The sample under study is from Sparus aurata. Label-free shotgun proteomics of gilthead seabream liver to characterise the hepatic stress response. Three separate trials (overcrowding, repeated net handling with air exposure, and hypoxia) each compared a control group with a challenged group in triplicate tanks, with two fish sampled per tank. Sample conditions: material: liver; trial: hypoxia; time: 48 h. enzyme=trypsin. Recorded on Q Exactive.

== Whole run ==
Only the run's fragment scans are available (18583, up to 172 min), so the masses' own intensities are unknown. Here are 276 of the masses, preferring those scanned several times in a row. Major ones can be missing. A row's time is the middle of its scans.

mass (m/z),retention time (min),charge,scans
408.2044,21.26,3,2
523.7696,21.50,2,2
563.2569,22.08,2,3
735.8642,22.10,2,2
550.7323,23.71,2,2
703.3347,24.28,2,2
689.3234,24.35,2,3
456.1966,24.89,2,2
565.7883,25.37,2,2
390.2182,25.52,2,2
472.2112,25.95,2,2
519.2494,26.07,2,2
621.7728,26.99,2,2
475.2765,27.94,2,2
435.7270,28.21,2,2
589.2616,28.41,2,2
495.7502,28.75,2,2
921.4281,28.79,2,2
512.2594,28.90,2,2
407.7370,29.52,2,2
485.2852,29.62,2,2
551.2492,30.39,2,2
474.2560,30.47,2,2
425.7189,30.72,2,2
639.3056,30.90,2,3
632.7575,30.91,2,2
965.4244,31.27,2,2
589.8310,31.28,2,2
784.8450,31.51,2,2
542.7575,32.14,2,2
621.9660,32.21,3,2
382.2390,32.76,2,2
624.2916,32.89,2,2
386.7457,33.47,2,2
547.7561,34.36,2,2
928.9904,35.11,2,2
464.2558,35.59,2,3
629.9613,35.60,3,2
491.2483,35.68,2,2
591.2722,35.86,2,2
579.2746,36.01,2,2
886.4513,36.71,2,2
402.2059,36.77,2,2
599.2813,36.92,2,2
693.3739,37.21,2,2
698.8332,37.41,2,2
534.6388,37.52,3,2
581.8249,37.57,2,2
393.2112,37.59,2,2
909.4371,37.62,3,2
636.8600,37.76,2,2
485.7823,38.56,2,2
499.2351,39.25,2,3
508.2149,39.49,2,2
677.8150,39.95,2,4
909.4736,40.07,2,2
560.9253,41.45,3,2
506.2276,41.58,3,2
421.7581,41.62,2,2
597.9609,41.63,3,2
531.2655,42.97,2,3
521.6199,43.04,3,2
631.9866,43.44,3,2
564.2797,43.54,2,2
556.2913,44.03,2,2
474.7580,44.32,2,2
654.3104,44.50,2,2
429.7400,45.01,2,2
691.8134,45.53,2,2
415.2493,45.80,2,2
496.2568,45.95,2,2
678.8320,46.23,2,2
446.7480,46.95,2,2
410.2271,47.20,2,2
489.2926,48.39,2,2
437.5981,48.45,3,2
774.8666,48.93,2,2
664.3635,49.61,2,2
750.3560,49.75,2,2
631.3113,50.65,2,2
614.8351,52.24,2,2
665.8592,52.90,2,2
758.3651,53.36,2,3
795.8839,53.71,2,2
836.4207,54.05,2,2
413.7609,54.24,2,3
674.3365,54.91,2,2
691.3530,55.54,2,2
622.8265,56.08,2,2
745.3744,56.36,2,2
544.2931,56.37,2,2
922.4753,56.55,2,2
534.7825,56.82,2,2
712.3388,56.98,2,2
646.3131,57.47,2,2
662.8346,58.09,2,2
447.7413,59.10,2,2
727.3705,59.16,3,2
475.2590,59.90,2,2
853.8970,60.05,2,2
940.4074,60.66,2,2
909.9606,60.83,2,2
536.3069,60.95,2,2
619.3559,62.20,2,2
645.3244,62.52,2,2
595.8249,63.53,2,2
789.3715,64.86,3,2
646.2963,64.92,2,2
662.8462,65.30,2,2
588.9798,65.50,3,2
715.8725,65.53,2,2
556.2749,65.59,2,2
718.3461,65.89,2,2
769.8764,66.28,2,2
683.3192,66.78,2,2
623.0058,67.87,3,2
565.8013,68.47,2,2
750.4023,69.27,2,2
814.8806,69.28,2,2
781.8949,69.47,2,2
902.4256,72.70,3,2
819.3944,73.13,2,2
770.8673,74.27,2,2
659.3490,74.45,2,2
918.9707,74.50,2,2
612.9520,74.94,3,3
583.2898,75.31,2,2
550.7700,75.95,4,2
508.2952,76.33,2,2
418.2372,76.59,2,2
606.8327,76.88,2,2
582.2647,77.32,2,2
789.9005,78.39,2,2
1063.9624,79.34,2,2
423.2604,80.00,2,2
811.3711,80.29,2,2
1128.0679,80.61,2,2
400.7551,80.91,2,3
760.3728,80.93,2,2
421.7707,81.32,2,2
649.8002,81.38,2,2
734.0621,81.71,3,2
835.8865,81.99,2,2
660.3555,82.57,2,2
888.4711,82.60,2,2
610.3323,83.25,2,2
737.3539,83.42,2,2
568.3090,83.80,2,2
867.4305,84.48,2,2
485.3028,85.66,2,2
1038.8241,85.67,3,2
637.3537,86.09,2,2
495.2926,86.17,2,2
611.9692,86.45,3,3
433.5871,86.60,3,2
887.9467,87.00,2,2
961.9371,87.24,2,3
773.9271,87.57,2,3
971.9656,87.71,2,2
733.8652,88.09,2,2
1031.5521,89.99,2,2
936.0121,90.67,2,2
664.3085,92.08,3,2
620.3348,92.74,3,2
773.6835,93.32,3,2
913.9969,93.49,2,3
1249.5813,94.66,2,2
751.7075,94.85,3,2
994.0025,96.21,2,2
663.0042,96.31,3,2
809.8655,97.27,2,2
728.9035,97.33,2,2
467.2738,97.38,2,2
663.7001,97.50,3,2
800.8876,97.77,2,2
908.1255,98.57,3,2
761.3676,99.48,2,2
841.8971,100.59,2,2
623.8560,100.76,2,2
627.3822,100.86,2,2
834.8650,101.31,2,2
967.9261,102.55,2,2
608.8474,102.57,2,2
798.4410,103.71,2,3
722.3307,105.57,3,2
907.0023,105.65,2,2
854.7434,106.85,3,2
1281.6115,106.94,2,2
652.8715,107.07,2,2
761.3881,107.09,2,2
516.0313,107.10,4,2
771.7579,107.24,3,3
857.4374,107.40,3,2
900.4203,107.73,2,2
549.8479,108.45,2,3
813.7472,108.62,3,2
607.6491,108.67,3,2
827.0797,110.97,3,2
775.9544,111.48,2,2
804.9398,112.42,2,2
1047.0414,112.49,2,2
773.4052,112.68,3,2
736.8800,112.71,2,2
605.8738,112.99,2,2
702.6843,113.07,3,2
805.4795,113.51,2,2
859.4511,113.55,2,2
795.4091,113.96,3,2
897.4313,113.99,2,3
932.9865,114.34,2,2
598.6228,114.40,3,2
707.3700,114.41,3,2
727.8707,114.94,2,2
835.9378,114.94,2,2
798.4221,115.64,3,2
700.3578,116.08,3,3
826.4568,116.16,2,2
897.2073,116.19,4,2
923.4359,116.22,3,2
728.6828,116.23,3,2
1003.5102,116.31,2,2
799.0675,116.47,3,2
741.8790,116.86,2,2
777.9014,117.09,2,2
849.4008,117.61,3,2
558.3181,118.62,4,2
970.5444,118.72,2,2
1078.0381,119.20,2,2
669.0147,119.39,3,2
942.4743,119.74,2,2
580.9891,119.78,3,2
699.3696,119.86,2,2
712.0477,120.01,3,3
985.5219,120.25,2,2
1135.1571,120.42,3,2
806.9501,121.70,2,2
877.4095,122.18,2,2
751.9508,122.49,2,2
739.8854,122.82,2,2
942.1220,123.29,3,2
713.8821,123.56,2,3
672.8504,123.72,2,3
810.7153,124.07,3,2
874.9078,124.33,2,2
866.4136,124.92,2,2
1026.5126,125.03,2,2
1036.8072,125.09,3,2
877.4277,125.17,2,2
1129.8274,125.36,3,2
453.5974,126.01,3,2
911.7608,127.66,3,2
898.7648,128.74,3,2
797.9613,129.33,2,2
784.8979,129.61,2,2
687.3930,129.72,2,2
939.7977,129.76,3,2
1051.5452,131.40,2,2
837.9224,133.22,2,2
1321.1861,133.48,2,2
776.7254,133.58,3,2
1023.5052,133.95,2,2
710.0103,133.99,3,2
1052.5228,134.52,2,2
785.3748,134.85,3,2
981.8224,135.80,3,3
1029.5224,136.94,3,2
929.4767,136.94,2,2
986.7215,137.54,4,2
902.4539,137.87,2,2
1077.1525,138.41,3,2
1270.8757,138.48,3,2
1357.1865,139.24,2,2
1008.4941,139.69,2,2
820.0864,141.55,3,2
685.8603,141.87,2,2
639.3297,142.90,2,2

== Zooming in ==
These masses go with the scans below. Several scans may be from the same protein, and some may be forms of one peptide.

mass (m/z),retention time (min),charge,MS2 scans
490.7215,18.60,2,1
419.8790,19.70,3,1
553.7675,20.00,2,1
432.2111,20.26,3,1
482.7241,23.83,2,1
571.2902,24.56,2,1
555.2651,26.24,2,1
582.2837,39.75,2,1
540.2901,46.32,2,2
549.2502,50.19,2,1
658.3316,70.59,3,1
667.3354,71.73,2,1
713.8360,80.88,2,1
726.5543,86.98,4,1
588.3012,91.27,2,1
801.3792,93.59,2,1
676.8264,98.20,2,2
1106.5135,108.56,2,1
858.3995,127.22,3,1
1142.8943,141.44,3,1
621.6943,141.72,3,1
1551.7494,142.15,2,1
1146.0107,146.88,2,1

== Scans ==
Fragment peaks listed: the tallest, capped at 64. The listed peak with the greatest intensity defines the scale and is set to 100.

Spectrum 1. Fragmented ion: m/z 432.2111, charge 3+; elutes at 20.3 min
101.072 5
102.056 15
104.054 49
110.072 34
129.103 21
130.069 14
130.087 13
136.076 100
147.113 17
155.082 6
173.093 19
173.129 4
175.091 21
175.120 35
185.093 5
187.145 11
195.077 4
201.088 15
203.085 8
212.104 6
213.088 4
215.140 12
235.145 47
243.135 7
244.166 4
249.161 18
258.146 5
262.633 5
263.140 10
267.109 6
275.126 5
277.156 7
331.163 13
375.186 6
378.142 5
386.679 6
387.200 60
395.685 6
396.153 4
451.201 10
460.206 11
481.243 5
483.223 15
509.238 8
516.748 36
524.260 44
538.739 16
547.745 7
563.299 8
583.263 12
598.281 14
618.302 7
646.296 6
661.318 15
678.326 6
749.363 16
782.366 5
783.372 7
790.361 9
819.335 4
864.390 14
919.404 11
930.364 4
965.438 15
Peak annotations: 175.120 -> y1, 387.200 -> y3, 524.260 -> y4, 262.633 -> y4^2+, 661.318 -> y5, 331.163 -> y5^2+, 790.361 -> y6, 395.685 -> y6^2+, 919.404 -> y7, 460.206 -> y7^2+, 516.748 -> y8^2+, 598.281 -> y9^2+, 263.140 -> b2, 386.679 -> y6-H2O^2+, 451.201 -> y7-H2O^2+, 235.145 -> a2, 185.093 -> internal-PD-CO, 213.088 -> internal-PD, 215.140 -> internal-LE-CO, 243.135 -> internal-LE, 249.161 -> internal-YL-CO, 267.109 -> internal-EH, 275.126 -> internal-HH, 277.156 -> internal-YL, 378.142 -> internal-EEH-H2O, 396.153 -> internal-EEH, 509.238 -> internal-LEEH, 102.056 -> imm(E), 110.072 -> imm(H), 136.076 -> imm(Y)
Sequences that fit: {"VYLEEHHPDR": "confident, 99%"}
Likely interfering peptide: MAETDADRMEK [z=3] - 147.113 -> y1, 203.085 -> b2, 563.299 -> y4, 678.326 -> y5, 749.363 -> y6, 864.390 -> y7, 965.438 -> y8

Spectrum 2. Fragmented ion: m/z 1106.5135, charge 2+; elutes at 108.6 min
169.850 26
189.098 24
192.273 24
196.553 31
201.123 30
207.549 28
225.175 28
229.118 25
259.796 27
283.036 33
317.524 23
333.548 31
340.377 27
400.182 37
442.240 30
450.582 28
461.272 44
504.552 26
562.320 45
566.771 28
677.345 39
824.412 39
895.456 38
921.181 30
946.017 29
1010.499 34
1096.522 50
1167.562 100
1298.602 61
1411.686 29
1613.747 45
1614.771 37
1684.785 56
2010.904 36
Peak annotations: 461.272 -> y4, 562.320 -> y5, 677.345 -> y6, 824.412 -> y7, 895.456 -> y8, 1096.522 -> y10, 1167.562 -> y11, 1298.602 -> y12, 1411.686 -> y13, 1613.747 -> y15, 1684.785 -> y16, 229.118 -> b2, 400.182 -> b4, 201.123 -> a2
Sequences that fit: {"DLNGQADSLMASNAFDTSQVK": "confident, 99%"}

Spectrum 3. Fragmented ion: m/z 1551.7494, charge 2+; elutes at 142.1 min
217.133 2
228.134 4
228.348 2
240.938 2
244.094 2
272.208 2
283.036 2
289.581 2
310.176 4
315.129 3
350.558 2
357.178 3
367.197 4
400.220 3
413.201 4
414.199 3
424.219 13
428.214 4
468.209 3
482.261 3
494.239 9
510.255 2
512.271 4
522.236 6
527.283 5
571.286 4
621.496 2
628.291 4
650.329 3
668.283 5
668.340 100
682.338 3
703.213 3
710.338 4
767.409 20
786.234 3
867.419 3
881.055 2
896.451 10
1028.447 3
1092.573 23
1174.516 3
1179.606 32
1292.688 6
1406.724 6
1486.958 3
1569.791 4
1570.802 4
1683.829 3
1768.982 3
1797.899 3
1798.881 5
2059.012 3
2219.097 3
Peak annotations: 310.176 -> y2, 367.197 -> y3, 424.219 -> y4, 571.286 -> y5, 668.340 -> y6, 767.409 -> y7, 896.451 -> y8, 1092.573 -> y10, 1179.606 -> y11, 1292.688 -> y12, 1406.724 -> y13, 1569.791 -> y14, 1683.829 -> y15, 414.199 -> b4, 527.283 -> b5, 510.255 -> b5-NH3, 710.338 -> b7-NH3, 867.419 -> b9-H2O, 1174.516 -> b11-H2O, 228.134 -> internal-NL, 244.094 -> internal-EN, 315.129 -> internal-AEN, 357.178 -> internal-ENL, 413.201 -> internal-SPVE, 428.214 -> internal-AENL, 522.236 -> internal-TC(cam)FI, 1570.802 -> y14 isotope
Sequences that fit: {"VAENLEAGTC(cam)FINNYNISPVEVPFGGYK": "confident, 99%"}

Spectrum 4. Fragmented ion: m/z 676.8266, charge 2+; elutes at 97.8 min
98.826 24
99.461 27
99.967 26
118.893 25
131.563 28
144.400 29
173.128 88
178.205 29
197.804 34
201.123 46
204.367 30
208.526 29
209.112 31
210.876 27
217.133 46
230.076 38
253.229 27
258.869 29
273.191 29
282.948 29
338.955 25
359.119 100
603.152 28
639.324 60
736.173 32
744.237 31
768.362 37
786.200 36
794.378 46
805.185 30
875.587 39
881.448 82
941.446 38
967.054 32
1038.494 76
Peak annotations: 639.324 -> y5, 768.362 -> y6, 881.448 -> y7, 230.076 -> b2, 359.119 -> b3
Sequences that fit: {"NDEIIEYGPFR": "confident, 99%"}

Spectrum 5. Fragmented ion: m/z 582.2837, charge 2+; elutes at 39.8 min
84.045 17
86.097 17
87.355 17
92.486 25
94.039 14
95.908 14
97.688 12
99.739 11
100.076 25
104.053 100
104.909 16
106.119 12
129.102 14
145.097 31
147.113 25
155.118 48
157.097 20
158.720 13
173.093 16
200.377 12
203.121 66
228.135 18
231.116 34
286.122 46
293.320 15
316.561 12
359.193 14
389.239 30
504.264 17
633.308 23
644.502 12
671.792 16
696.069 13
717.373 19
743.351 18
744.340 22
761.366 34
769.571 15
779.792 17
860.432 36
Peak annotations: 147.113 -> y1, 389.239 -> y3, 504.264 -> y4, 633.308 -> y5, 761.366 -> y6, 860.432 -> y7, 173.093 -> b2, 129.102 -> y1-H2O, 743.351 -> y6-H2O, 744.340 -> y6-NH3, 286.122 -> b3-H2O, 145.097 -> a2, 203.121 -> internal-MV-CO, 228.135 -> internal-VQ, 231.116 -> internal-MV, 84.045 -> imm(E-H2O), 86.097 -> imm(L/I), 104.053 -> imm(M)
Sequences that fit: {"ATMVQEDLEK": "confident, 99%"}

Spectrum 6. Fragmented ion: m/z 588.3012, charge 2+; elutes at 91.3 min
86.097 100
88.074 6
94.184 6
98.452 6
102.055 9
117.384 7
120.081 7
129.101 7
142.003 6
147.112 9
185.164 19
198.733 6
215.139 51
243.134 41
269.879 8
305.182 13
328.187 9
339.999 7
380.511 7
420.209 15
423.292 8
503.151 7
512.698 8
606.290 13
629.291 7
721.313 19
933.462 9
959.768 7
Peak annotations: 147.112 -> y1, 305.182 -> y3, 420.209 -> y4, 606.290 -> y5, 721.313 -> y6, 933.462 -> y8, 243.134 -> b2, 129.101 -> y1-H2O, 215.139 -> a2, 328.187 -> internal-LVD, 86.097 -> imm(L/I), 102.055 -> imm(E)
Sequences that fit: {"IELVDWDGTK": "confident, 99%"}

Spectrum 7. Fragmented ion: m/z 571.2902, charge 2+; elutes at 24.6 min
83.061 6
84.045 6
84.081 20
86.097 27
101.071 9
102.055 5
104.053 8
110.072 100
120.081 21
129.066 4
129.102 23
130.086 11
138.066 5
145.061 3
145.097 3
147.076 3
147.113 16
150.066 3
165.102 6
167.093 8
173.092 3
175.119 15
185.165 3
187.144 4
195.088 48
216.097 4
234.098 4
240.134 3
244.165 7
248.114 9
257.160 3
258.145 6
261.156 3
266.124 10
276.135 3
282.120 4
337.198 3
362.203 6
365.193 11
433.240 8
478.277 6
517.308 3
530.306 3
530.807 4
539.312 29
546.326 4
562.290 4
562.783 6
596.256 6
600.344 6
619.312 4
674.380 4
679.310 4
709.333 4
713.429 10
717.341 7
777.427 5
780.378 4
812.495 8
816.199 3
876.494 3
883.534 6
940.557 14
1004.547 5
Peak annotations: 147.113 -> y1, 362.203 -> y3, 433.240 -> y4, 546.326 -> y5, 674.380 -> y6, 195.088 -> b2, 282.120 -> b3, 596.256 -> b5, 780.378 -> b7, 129.102 -> y1-H2O, 130.086 -> y1-NH3, 257.160 -> y2-H2O, 258.145 -> y2-NH3, 167.093 -> a2, 562.290 -> p-H2O^2+, 562.783 -> p-NH3^2+, 145.061 -> internal-GS, 216.097 -> internal-SQ, 84.045 -> imm(Q-NH3), 84.081 -> imm(K-NH3), 86.097 -> imm(L/I), 101.071 -> imm(Q), 110.072 -> imm(H)
Sequences that fit: {"HGSWQLASQK": "confident, 99%"}
Likely interfering peptide: HGAVIM(ox)TGIAR [z=2] - 175.119 -> y1, 266.124 -> b3, 365.193 -> b4, 478.277 -> b5, 517.308 -> y5, 777.427 -> y7, 876.494 -> y8

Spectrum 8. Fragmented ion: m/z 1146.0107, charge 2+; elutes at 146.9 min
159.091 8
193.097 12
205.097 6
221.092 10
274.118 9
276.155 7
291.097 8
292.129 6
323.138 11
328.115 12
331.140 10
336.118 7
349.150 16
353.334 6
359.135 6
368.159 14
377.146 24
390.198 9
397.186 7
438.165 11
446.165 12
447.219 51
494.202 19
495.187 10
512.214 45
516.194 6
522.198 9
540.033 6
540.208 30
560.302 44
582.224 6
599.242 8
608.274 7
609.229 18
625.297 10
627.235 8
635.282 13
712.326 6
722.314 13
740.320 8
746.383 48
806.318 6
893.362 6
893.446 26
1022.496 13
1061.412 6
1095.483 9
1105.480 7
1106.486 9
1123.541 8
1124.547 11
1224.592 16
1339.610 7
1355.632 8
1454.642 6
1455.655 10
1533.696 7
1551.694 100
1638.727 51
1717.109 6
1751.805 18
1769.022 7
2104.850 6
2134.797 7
Peak annotations: 276.155 -> y2, 390.198 -> y3, 447.219 -> y4, 560.302 -> y5, 746.383 -> y6, 893.446 -> y7, 1022.496 -> y8, 1123.541 -> y9, 1224.592 -> y10, 1339.610 -> y11, 1454.642 -> y12, 1551.694 -> y13, 1638.727 -> y14, 1751.805 -> y15, 377.146 -> b4, 540.208 -> b5, 740.320 -> b7, 1533.696 -> y13-H2O, 359.135 -> b4-H2O, 522.198 -> b5-H2O, 635.282 -> b6-H2O, 722.314 -> b7-H2O, 292.129 -> a3, 349.150 -> a4, 512.214 -> a5, 712.326 -> a7, 193.097 -> internal-GY-CO, 205.097 -> internal-GF, 221.092 -> internal-GY, 328.115 -> internal-PDD, 368.159 -> internal-FGY, 159.091 -> imm(W), 1455.655 -> y12 isotope
Sequences that fit: {"N(deam)GFGYLSPDDTTEFWLGNEK": "confident, 98%"}

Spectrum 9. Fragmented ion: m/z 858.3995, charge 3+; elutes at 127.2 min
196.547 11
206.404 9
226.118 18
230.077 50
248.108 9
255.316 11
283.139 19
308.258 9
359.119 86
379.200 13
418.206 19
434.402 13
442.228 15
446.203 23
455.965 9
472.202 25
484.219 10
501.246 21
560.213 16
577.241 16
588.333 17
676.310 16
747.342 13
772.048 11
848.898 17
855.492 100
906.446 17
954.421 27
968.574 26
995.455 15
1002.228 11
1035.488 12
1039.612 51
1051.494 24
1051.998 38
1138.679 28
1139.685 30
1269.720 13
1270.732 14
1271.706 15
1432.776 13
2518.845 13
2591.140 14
Peak annotations: 379.200 -> y3, 954.421 -> y8, 848.898 -> y15^2+, 1051.494 -> y18^2+, 230.077 -> b2, 359.119 -> b3, 472.202 -> b4, 1051.998 -> y18^2+ isotope
Sequences that fit: {"NDEIIEYGPFRDVAPFSEDTMK": "fairly confident, 90%"}

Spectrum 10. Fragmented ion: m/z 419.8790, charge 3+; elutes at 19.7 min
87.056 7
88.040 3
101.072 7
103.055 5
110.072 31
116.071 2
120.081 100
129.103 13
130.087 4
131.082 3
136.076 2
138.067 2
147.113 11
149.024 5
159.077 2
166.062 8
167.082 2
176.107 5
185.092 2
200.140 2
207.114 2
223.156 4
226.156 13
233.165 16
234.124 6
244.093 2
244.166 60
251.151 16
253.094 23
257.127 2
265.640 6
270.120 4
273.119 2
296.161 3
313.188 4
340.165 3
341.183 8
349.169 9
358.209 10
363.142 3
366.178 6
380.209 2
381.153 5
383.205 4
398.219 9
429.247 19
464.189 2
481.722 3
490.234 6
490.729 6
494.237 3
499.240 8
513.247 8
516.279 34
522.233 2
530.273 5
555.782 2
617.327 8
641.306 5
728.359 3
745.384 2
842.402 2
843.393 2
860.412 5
Peak annotations: 147.113 -> y1, 244.166 -> y2, 358.209 -> y3, 429.247 -> y4, 516.279 -> y5, 617.327 -> y6, 745.384 -> y7, 860.412 -> y8, 499.240 -> y9^2+, 555.782 -> y10^2+, 398.219 -> b3, 513.247 -> b4, 257.127 -> b4^2+, 641.306 -> b5, 129.103 -> y1-H2O, 130.087 -> y1-NH3, 226.156 -> y2-H2O, 341.183 -> y3-NH3, 728.359 -> y7-NH3, 842.402 -> y8-H2O, 843.393 -> y8-NH3, 490.234 -> y9-H2O^2+, 490.729 -> y9-NH3^2+, 380.209 -> b3-H2O, 233.165 -> a2, 131.082 -> internal-SA-CO, 159.077 -> internal-SA, 223.156 -> internal-IH-CO, 244.093 -> internal-DQ, 251.151 -> internal-IH, 253.094 -> internal-HD, 273.119 -> internal-SAN, 366.178 -> internal-IHD, 381.153 -> internal-HDQ, 494.237 -> internal-IHDQ, 87.056 -> imm(N), 88.040 -> imm(D), 101.072 -> imm(Q), 110.072 -> imm(H), 120.081 -> imm(F)
Sequences that fit: {"FIHDQTSANPK": "confident, 99%"}

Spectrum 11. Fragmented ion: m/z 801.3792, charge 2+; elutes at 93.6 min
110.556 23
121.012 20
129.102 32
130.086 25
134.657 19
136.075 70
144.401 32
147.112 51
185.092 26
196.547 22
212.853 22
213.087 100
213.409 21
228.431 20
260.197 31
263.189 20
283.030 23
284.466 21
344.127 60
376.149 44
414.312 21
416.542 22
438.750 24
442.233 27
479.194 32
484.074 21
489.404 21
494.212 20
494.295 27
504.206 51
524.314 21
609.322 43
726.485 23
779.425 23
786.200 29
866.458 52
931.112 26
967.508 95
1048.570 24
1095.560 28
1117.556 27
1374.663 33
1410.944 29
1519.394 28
Peak annotations: 147.112 -> y1, 260.197 -> y2, 494.295 -> y4, 609.322 -> y5, 779.425 -> y7, 866.458 -> y8, 967.508 -> y9, 1095.560 -> y10, 344.127 -> b3, 129.102 -> y1-H2O, 130.086 -> y1-NH3, 376.149 -> internal-PDY, 504.206 -> internal-PDYQ, 136.075 -> imm(Y)
Sequences that fit: {"MPDYQTSAVDAYLK": "confident, 99%"}

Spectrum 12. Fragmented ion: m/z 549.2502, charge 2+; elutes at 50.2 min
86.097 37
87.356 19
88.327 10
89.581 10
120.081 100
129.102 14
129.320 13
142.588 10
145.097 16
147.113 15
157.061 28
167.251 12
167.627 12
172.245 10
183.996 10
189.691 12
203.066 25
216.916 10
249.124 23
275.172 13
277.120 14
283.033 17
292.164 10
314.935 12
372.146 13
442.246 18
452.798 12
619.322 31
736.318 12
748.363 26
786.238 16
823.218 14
Peak annotations: 147.113 -> y1, 275.172 -> y3, 619.322 -> y6, 748.363 -> y7, 203.066 -> b2, 129.102 -> y1-H2O, 249.124 -> internal-FE-CO, 277.120 -> internal-FE, 86.097 -> imm(L/I), 120.081 -> imm(F)
Sequences that fit: {"SDFEAC(cam)LGAK": "confident, 99%"}

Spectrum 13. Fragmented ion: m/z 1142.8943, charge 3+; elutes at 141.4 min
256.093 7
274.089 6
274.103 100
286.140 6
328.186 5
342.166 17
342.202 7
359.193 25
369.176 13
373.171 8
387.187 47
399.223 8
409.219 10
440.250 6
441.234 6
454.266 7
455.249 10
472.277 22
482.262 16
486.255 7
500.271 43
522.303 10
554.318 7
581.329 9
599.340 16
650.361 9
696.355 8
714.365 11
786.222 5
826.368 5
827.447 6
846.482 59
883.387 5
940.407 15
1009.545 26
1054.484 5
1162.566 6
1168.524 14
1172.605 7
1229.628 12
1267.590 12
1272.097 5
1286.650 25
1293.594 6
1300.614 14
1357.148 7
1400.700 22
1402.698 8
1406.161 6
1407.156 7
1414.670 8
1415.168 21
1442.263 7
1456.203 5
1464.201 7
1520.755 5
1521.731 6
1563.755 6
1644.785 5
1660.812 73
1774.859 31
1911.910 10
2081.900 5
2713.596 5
Peak annotations: 409.219 -> y3, 522.303 -> y4, 650.361 -> y5, 846.482 -> y7, 1009.545 -> y8, 1172.605 -> y9, 1229.628 -> y10, 1286.650 -> y11, 1400.700 -> y12, 1563.755 -> y13, 1660.812 -> y14, 1774.859 -> y15, 1911.910 -> y16, 1272.097 -> y22^2+, 1300.614 -> y23^2+, 1357.148 -> y24^2+, 1414.670 -> y25^2+, 1464.201 -> y26^2+, 1520.755 -> y27^2+, 274.103 -> b3, 387.187 -> b4, 500.271 -> b5, 599.340 -> b6, 714.365 -> b7, 827.447 -> b8, 1162.566 -> y20-NH3^2+, 1406.161 -> y25-NH3^2+, 256.093 -> b3-H2O, 369.176 -> b4-H2O, 482.262 -> b5-H2O, 581.329 -> b6-H2O, 696.355 -> b7-H2O, 359.193 -> a4, 472.277 -> a5, 286.140 -> internal-GDL, 328.186 -> internal-LVD, 342.202 -> internal-DLL, 373.171 -> internal-DLGS, 399.223 -> internal-GDLL, 1415.168 -> y25^2+ isotope
Sequences that fit: {"TGDLLVDLGSDQTSLHNPYNGGYYPVQLSFR": "confident, 99%"}

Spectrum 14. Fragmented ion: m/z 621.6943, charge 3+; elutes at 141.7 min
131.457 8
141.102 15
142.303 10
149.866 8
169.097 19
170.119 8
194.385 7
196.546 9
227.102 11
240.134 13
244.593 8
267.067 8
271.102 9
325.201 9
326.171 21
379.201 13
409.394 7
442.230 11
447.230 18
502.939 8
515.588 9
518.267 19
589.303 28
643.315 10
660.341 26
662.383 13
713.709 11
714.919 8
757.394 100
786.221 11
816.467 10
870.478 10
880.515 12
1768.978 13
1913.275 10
Peak annotations: 447.230 -> y4, 518.267 -> y5, 589.303 -> y6, 660.341 -> y7, 757.394 -> y8, 379.201 -> y8^2+, 870.478 -> y9, 880.515 -> b9, 643.315 -> y7-NH3, 141.102 -> internal-PA-CO, 169.097 -> internal-PA, 227.102 -> internal-PE, 240.134 -> internal-PAA, 326.171 -> internal-PEV
Sequences that fit: {"LGLPEVTLGLLPAAAGSQR": "fairly confident, 90%"}

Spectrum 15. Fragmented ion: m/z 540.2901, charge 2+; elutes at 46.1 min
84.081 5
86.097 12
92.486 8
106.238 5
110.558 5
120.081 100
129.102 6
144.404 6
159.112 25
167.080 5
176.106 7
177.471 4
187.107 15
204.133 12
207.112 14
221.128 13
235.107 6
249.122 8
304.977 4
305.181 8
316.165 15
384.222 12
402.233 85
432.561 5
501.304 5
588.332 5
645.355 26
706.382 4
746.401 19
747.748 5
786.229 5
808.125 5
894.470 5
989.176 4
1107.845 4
Peak annotations: 204.133 -> y2, 305.181 -> y3, 402.233 -> y4, 501.304 -> y5, 588.332 -> y6, 645.355 -> y7, 746.401 -> y8, 187.107 -> b2, 129.102 -> y1-H2O, 384.222 -> y4-H2O, 316.165 -> b3-H2O, 159.112 -> a2, 207.112 -> internal-SF-CO, 221.128 -> internal-FT-CO, 235.107 -> internal-SF, 249.122 -> internal-FT, 84.081 -> imm(K-NH3), 120.081 -> imm(F)
Sequences that fit: {"VSFTGSVPTGK": "confident, 99%"}

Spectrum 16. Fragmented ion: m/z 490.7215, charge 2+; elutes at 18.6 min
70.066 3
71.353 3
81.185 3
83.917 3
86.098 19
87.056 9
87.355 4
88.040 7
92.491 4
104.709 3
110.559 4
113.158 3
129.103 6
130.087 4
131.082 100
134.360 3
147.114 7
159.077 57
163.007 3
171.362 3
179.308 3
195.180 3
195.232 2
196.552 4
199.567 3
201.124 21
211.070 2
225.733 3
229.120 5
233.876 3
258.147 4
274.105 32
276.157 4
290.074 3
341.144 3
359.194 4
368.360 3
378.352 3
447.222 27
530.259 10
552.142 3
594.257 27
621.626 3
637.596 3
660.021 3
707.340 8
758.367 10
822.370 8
Peak annotations: 147.114 -> y1, 276.157 -> y2, 447.222 -> y4, 594.257 -> y5, 707.340 -> y6, 822.370 -> y7, 159.077 -> b2, 274.105 -> b3, 129.103 -> y1-H2O, 130.087 -> y1-NH3, 258.147 -> y2-H2O, 530.259 -> y5-CH4SO, 758.367 -> y7-CH4SO, 131.082 -> a2, 201.124 -> internal-DI-CO, 229.120 -> internal-DI, 86.098 -> imm(L/I), 87.056 -> imm(N), 88.040 -> imm(D)
Sequences that fit: {"SADIM(ox)GNEK": "confident, 99%"}

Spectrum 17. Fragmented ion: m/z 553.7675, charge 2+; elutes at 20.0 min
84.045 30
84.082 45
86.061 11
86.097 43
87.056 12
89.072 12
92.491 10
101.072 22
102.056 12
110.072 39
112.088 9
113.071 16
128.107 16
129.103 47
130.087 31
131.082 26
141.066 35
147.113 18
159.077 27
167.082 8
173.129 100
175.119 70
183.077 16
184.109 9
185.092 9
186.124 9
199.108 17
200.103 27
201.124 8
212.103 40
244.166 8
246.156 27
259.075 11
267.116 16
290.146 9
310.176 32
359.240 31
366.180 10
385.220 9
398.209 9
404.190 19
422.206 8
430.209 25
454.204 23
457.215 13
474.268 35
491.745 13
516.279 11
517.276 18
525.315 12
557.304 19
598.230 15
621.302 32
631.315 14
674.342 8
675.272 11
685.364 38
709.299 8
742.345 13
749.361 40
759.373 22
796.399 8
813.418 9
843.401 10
Peak annotations: 175.119 -> y1, 246.156 -> y2, 359.240 -> y3, 474.268 -> y4, 621.302 -> y5, 749.361 -> y6, 159.077 -> b2, 557.304 -> y5-CH4SO, 685.364 -> y6-CH4SO, 366.180 -> y6-H2O^2+, 813.418 -> y7-CH4SO, 430.209 -> y7-H2O^2+, 141.066 -> b2-H2O, 212.103 -> b3-H2O, 131.082 -> a2, 84.045 -> imm(Q-NH3), 86.097 -> imm(L/I), 101.072 -> imm(Q), 112.088 -> imm(R-NH3)
Sequences that fit: {"GTAQQM(ox)DLAR": "confident, 99%"}

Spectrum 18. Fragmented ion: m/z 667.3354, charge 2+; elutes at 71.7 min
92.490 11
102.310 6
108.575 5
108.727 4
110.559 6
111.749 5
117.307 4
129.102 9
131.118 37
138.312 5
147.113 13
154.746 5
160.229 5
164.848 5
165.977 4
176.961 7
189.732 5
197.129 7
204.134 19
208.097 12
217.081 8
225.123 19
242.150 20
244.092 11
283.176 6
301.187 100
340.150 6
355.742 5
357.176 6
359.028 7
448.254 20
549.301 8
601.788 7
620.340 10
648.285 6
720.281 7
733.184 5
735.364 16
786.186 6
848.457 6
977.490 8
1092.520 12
Peak annotations: 147.113 -> y1, 204.134 -> y2, 301.187 -> y3, 448.254 -> y4, 549.301 -> y5, 620.340 -> y6, 735.364 -> y7, 848.457 -> y8, 977.490 -> y9, 1092.520 -> y10, 242.150 -> b2, 357.176 -> b3, 129.102 -> y1-H2O, 283.176 -> y3-H2O, 601.788 -> y11-H2O^2+, 225.123 -> b2-NH3, 340.150 -> b3-NH3, 244.092 -> internal-QD
Sequences that fit: {"LQDEIDATFPGK": "confident, 99%"}

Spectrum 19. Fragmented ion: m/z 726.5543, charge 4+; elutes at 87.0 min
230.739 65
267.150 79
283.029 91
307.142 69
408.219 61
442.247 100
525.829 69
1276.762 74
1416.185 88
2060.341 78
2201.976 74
Peak annotations: none
Sequences that fit: no confident match

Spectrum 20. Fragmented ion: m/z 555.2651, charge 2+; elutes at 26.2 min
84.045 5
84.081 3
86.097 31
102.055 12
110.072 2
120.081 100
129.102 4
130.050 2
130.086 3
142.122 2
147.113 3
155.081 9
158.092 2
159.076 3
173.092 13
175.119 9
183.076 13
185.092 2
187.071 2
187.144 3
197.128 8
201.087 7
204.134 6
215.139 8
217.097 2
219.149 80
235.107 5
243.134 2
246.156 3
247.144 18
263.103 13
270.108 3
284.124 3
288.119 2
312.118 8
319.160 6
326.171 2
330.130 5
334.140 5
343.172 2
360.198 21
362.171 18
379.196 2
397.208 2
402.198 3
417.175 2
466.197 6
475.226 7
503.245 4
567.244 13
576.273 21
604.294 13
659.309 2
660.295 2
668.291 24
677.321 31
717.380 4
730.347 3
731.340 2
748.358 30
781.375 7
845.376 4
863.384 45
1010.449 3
Peak annotations: 175.119 -> y1, 246.156 -> y2, 360.198 -> y3, 475.226 -> y4, 576.273 -> y5, 677.321 -> y6, 748.358 -> y7, 863.384 -> y8, 1010.449 -> y9, 247.144 -> b2, 362.171 -> b3, 158.092 -> y1-NH3, 343.172 -> y3-NH3, 659.309 -> y6-H2O, 660.295 -> y6-NH3, 730.347 -> y7-H2O, 845.376 -> y8-H2O, 219.149 -> a2, 155.081 -> internal-AT-H2O, 159.076 -> internal-DA-CO, 173.092 -> internal-AT, 187.071 -> internal-DA, 235.107 -> internal-FD-CO, 263.103 -> internal-FD, 270.108 -> internal-DAT-H2O, 288.119 -> internal-DAT, 334.140 -> internal-FDA, 120.081 -> imm(F)
Sequences that fit: {"VFDATTDNAR": "confident, 99%"}

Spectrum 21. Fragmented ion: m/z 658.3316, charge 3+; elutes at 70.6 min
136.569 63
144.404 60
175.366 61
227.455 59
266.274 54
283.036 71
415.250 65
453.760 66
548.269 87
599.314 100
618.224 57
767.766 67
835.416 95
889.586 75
Peak annotations: 548.269 -> y5, 835.416 -> y8, 599.314 -> b6
Sequences that fit: {"VSGQQVPVEDVSSLSDQAK": "tentative, 60%", "anything else": "tentative, 40%"}

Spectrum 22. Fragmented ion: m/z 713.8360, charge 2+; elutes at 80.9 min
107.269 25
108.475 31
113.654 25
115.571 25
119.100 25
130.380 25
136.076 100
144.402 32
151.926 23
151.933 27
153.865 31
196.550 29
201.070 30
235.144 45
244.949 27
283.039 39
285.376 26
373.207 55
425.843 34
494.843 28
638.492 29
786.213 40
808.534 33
Peak annotations: none
Sequences that fit: no peptide assigned

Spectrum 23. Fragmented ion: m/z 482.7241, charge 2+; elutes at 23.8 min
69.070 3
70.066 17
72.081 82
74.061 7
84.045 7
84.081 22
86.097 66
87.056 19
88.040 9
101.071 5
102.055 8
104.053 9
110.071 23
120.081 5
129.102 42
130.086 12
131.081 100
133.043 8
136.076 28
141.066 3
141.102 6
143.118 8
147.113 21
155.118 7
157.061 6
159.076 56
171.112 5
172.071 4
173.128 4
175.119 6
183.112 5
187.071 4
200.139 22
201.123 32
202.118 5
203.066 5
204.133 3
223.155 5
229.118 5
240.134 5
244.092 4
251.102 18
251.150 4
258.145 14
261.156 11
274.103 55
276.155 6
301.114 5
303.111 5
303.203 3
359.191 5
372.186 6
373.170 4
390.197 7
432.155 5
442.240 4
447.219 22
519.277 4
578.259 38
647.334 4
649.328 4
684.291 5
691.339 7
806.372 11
Relative to scan 16, this peptide measures about 15.99 Da lighter. Recurring here: that scan's b2, b3, y1, y2 and y4. Shifted by that mass: that scan's y5 to 578.259, y6 to 691.339, y7 to 806.372.
Peak annotations: 147.113 -> y1, 276.155 -> y2, 390.197 -> y3, 447.219 -> y4, 578.259 -> y5, 691.339 -> y6, 806.372 -> y7, 159.076 -> b2, 274.103 -> b3, 129.102 -> y1-H2O, 130.086 -> y1-NH3, 258.145 -> y2-H2O, 372.186 -> y3-H2O, 373.170 -> y3-NH3, 141.066 -> b2-H2O, 131.081 -> a2, 172.071 -> internal-GN, 187.071 -> internal-AD, 201.123 -> internal-DI-CO, 229.118 -> internal-DI, 244.092 -> internal-NE, 301.114 -> internal-GNE, 303.111 -> internal-MGN, 432.155 -> internal-MGNE, 84.045 -> imm(E-H2O), 84.081 -> imm(K-NH3), 86.097 -> imm(L/I), 87.056 -> imm(N), 88.040 -> imm(D), 102.055 -> imm(E), 104.053 -> imm(M)
Sequences that fit: {"SADIMGNEK": "confident, 99%"}

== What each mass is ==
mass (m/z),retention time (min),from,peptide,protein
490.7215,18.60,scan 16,SADIM(ox)GNEK,"Keratin 18a, tandem duplicate 1 (A0A671U6B7) (or a close relative)"
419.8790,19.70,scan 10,FIHDQTSANPK,SLC25A1
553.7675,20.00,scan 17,GTAQQM(ox)DLAR,Far upstream element-binding protein 3-like (A0A671TP45)
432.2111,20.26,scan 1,VYLEEHHPDR,TPT1
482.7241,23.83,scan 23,SADIMGNEK,"Keratin 18a, tandem duplicate 1 (A0A671U6B7) (or a close relative)"
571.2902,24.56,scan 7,HGSWQLASQK,Ribosome binding protein 1b (A0A671V3Q8)
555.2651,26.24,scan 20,VFDATTDNAR,"Keratin 18a, tandem duplicate 1 (A0A671U6B7) (or a close relative)"
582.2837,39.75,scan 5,ATMVQEDLEK,MSN
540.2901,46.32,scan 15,VSFTGSVPTGK,ALDH9A1
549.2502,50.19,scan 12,SDFEAC(cam)LGAK,ACO1
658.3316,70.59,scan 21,VSGQQVPVEDVSSLSDQAK (uncertain),"tprkb, if the peptide is right"
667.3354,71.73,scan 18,LQDEIDATFPGK,Cytochrome P450 3A (A0A671TVE8)
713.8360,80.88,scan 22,unknown,-
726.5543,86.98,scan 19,unknown,-
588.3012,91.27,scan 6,IELVDWDGTK,FGG
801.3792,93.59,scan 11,MPDYQTSAVDAYLK,TPP1
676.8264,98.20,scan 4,NDEIIEYGPFR,RPN1
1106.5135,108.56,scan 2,DLNGQADSLMASNAFDTSQVK,SPTAN1
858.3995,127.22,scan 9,NDEIIEYGPFRDVAPFSEDTMK,RPN1
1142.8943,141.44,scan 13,TGDLLVDLGSDQTSLHNPYNGGYYPVQLSFR,UROC1
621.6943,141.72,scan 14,LGLPEVTLGLLPAAAGSQR,EHHADH
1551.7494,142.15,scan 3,VAENLEAGTC(cam)FINNYNISPVEVPFGGYK,ALDH9A1
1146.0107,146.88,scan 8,N(deam)GFGYLSPDDTTEFWLGNEK,FGG

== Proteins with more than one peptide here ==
- Scans 3 and 15: 2 peptides of Aldehyde dehydrogenase 9 family, member A1a, tandem duplicate 1 (ALDH9A1, A0A671UY79). These scans cover residues 362-372 and 568-595 of its 628 residues.
- Scans 4 and 9: 2 peptides of Dolichyl-diphosphooligosaccharide--protein glycosyltransferase subunit 1 (RPN1, A0A671VF76). These scans cover residues 191-212 of its 604 residues.
- Scans 6 and 8: 2 peptides of Fibrinogen gamma chain (FGG, A0A671YIN0). These scans cover residues 235-254 and 270-279 of its 433 residues.
- Scans 16, 20 and 23: 2 peptides of Keratin 18a, tandem duplicate 1 (LOC115585319, A0A671U6B7). These scans cover residues 74-82 and 141-150 of its 427 residues.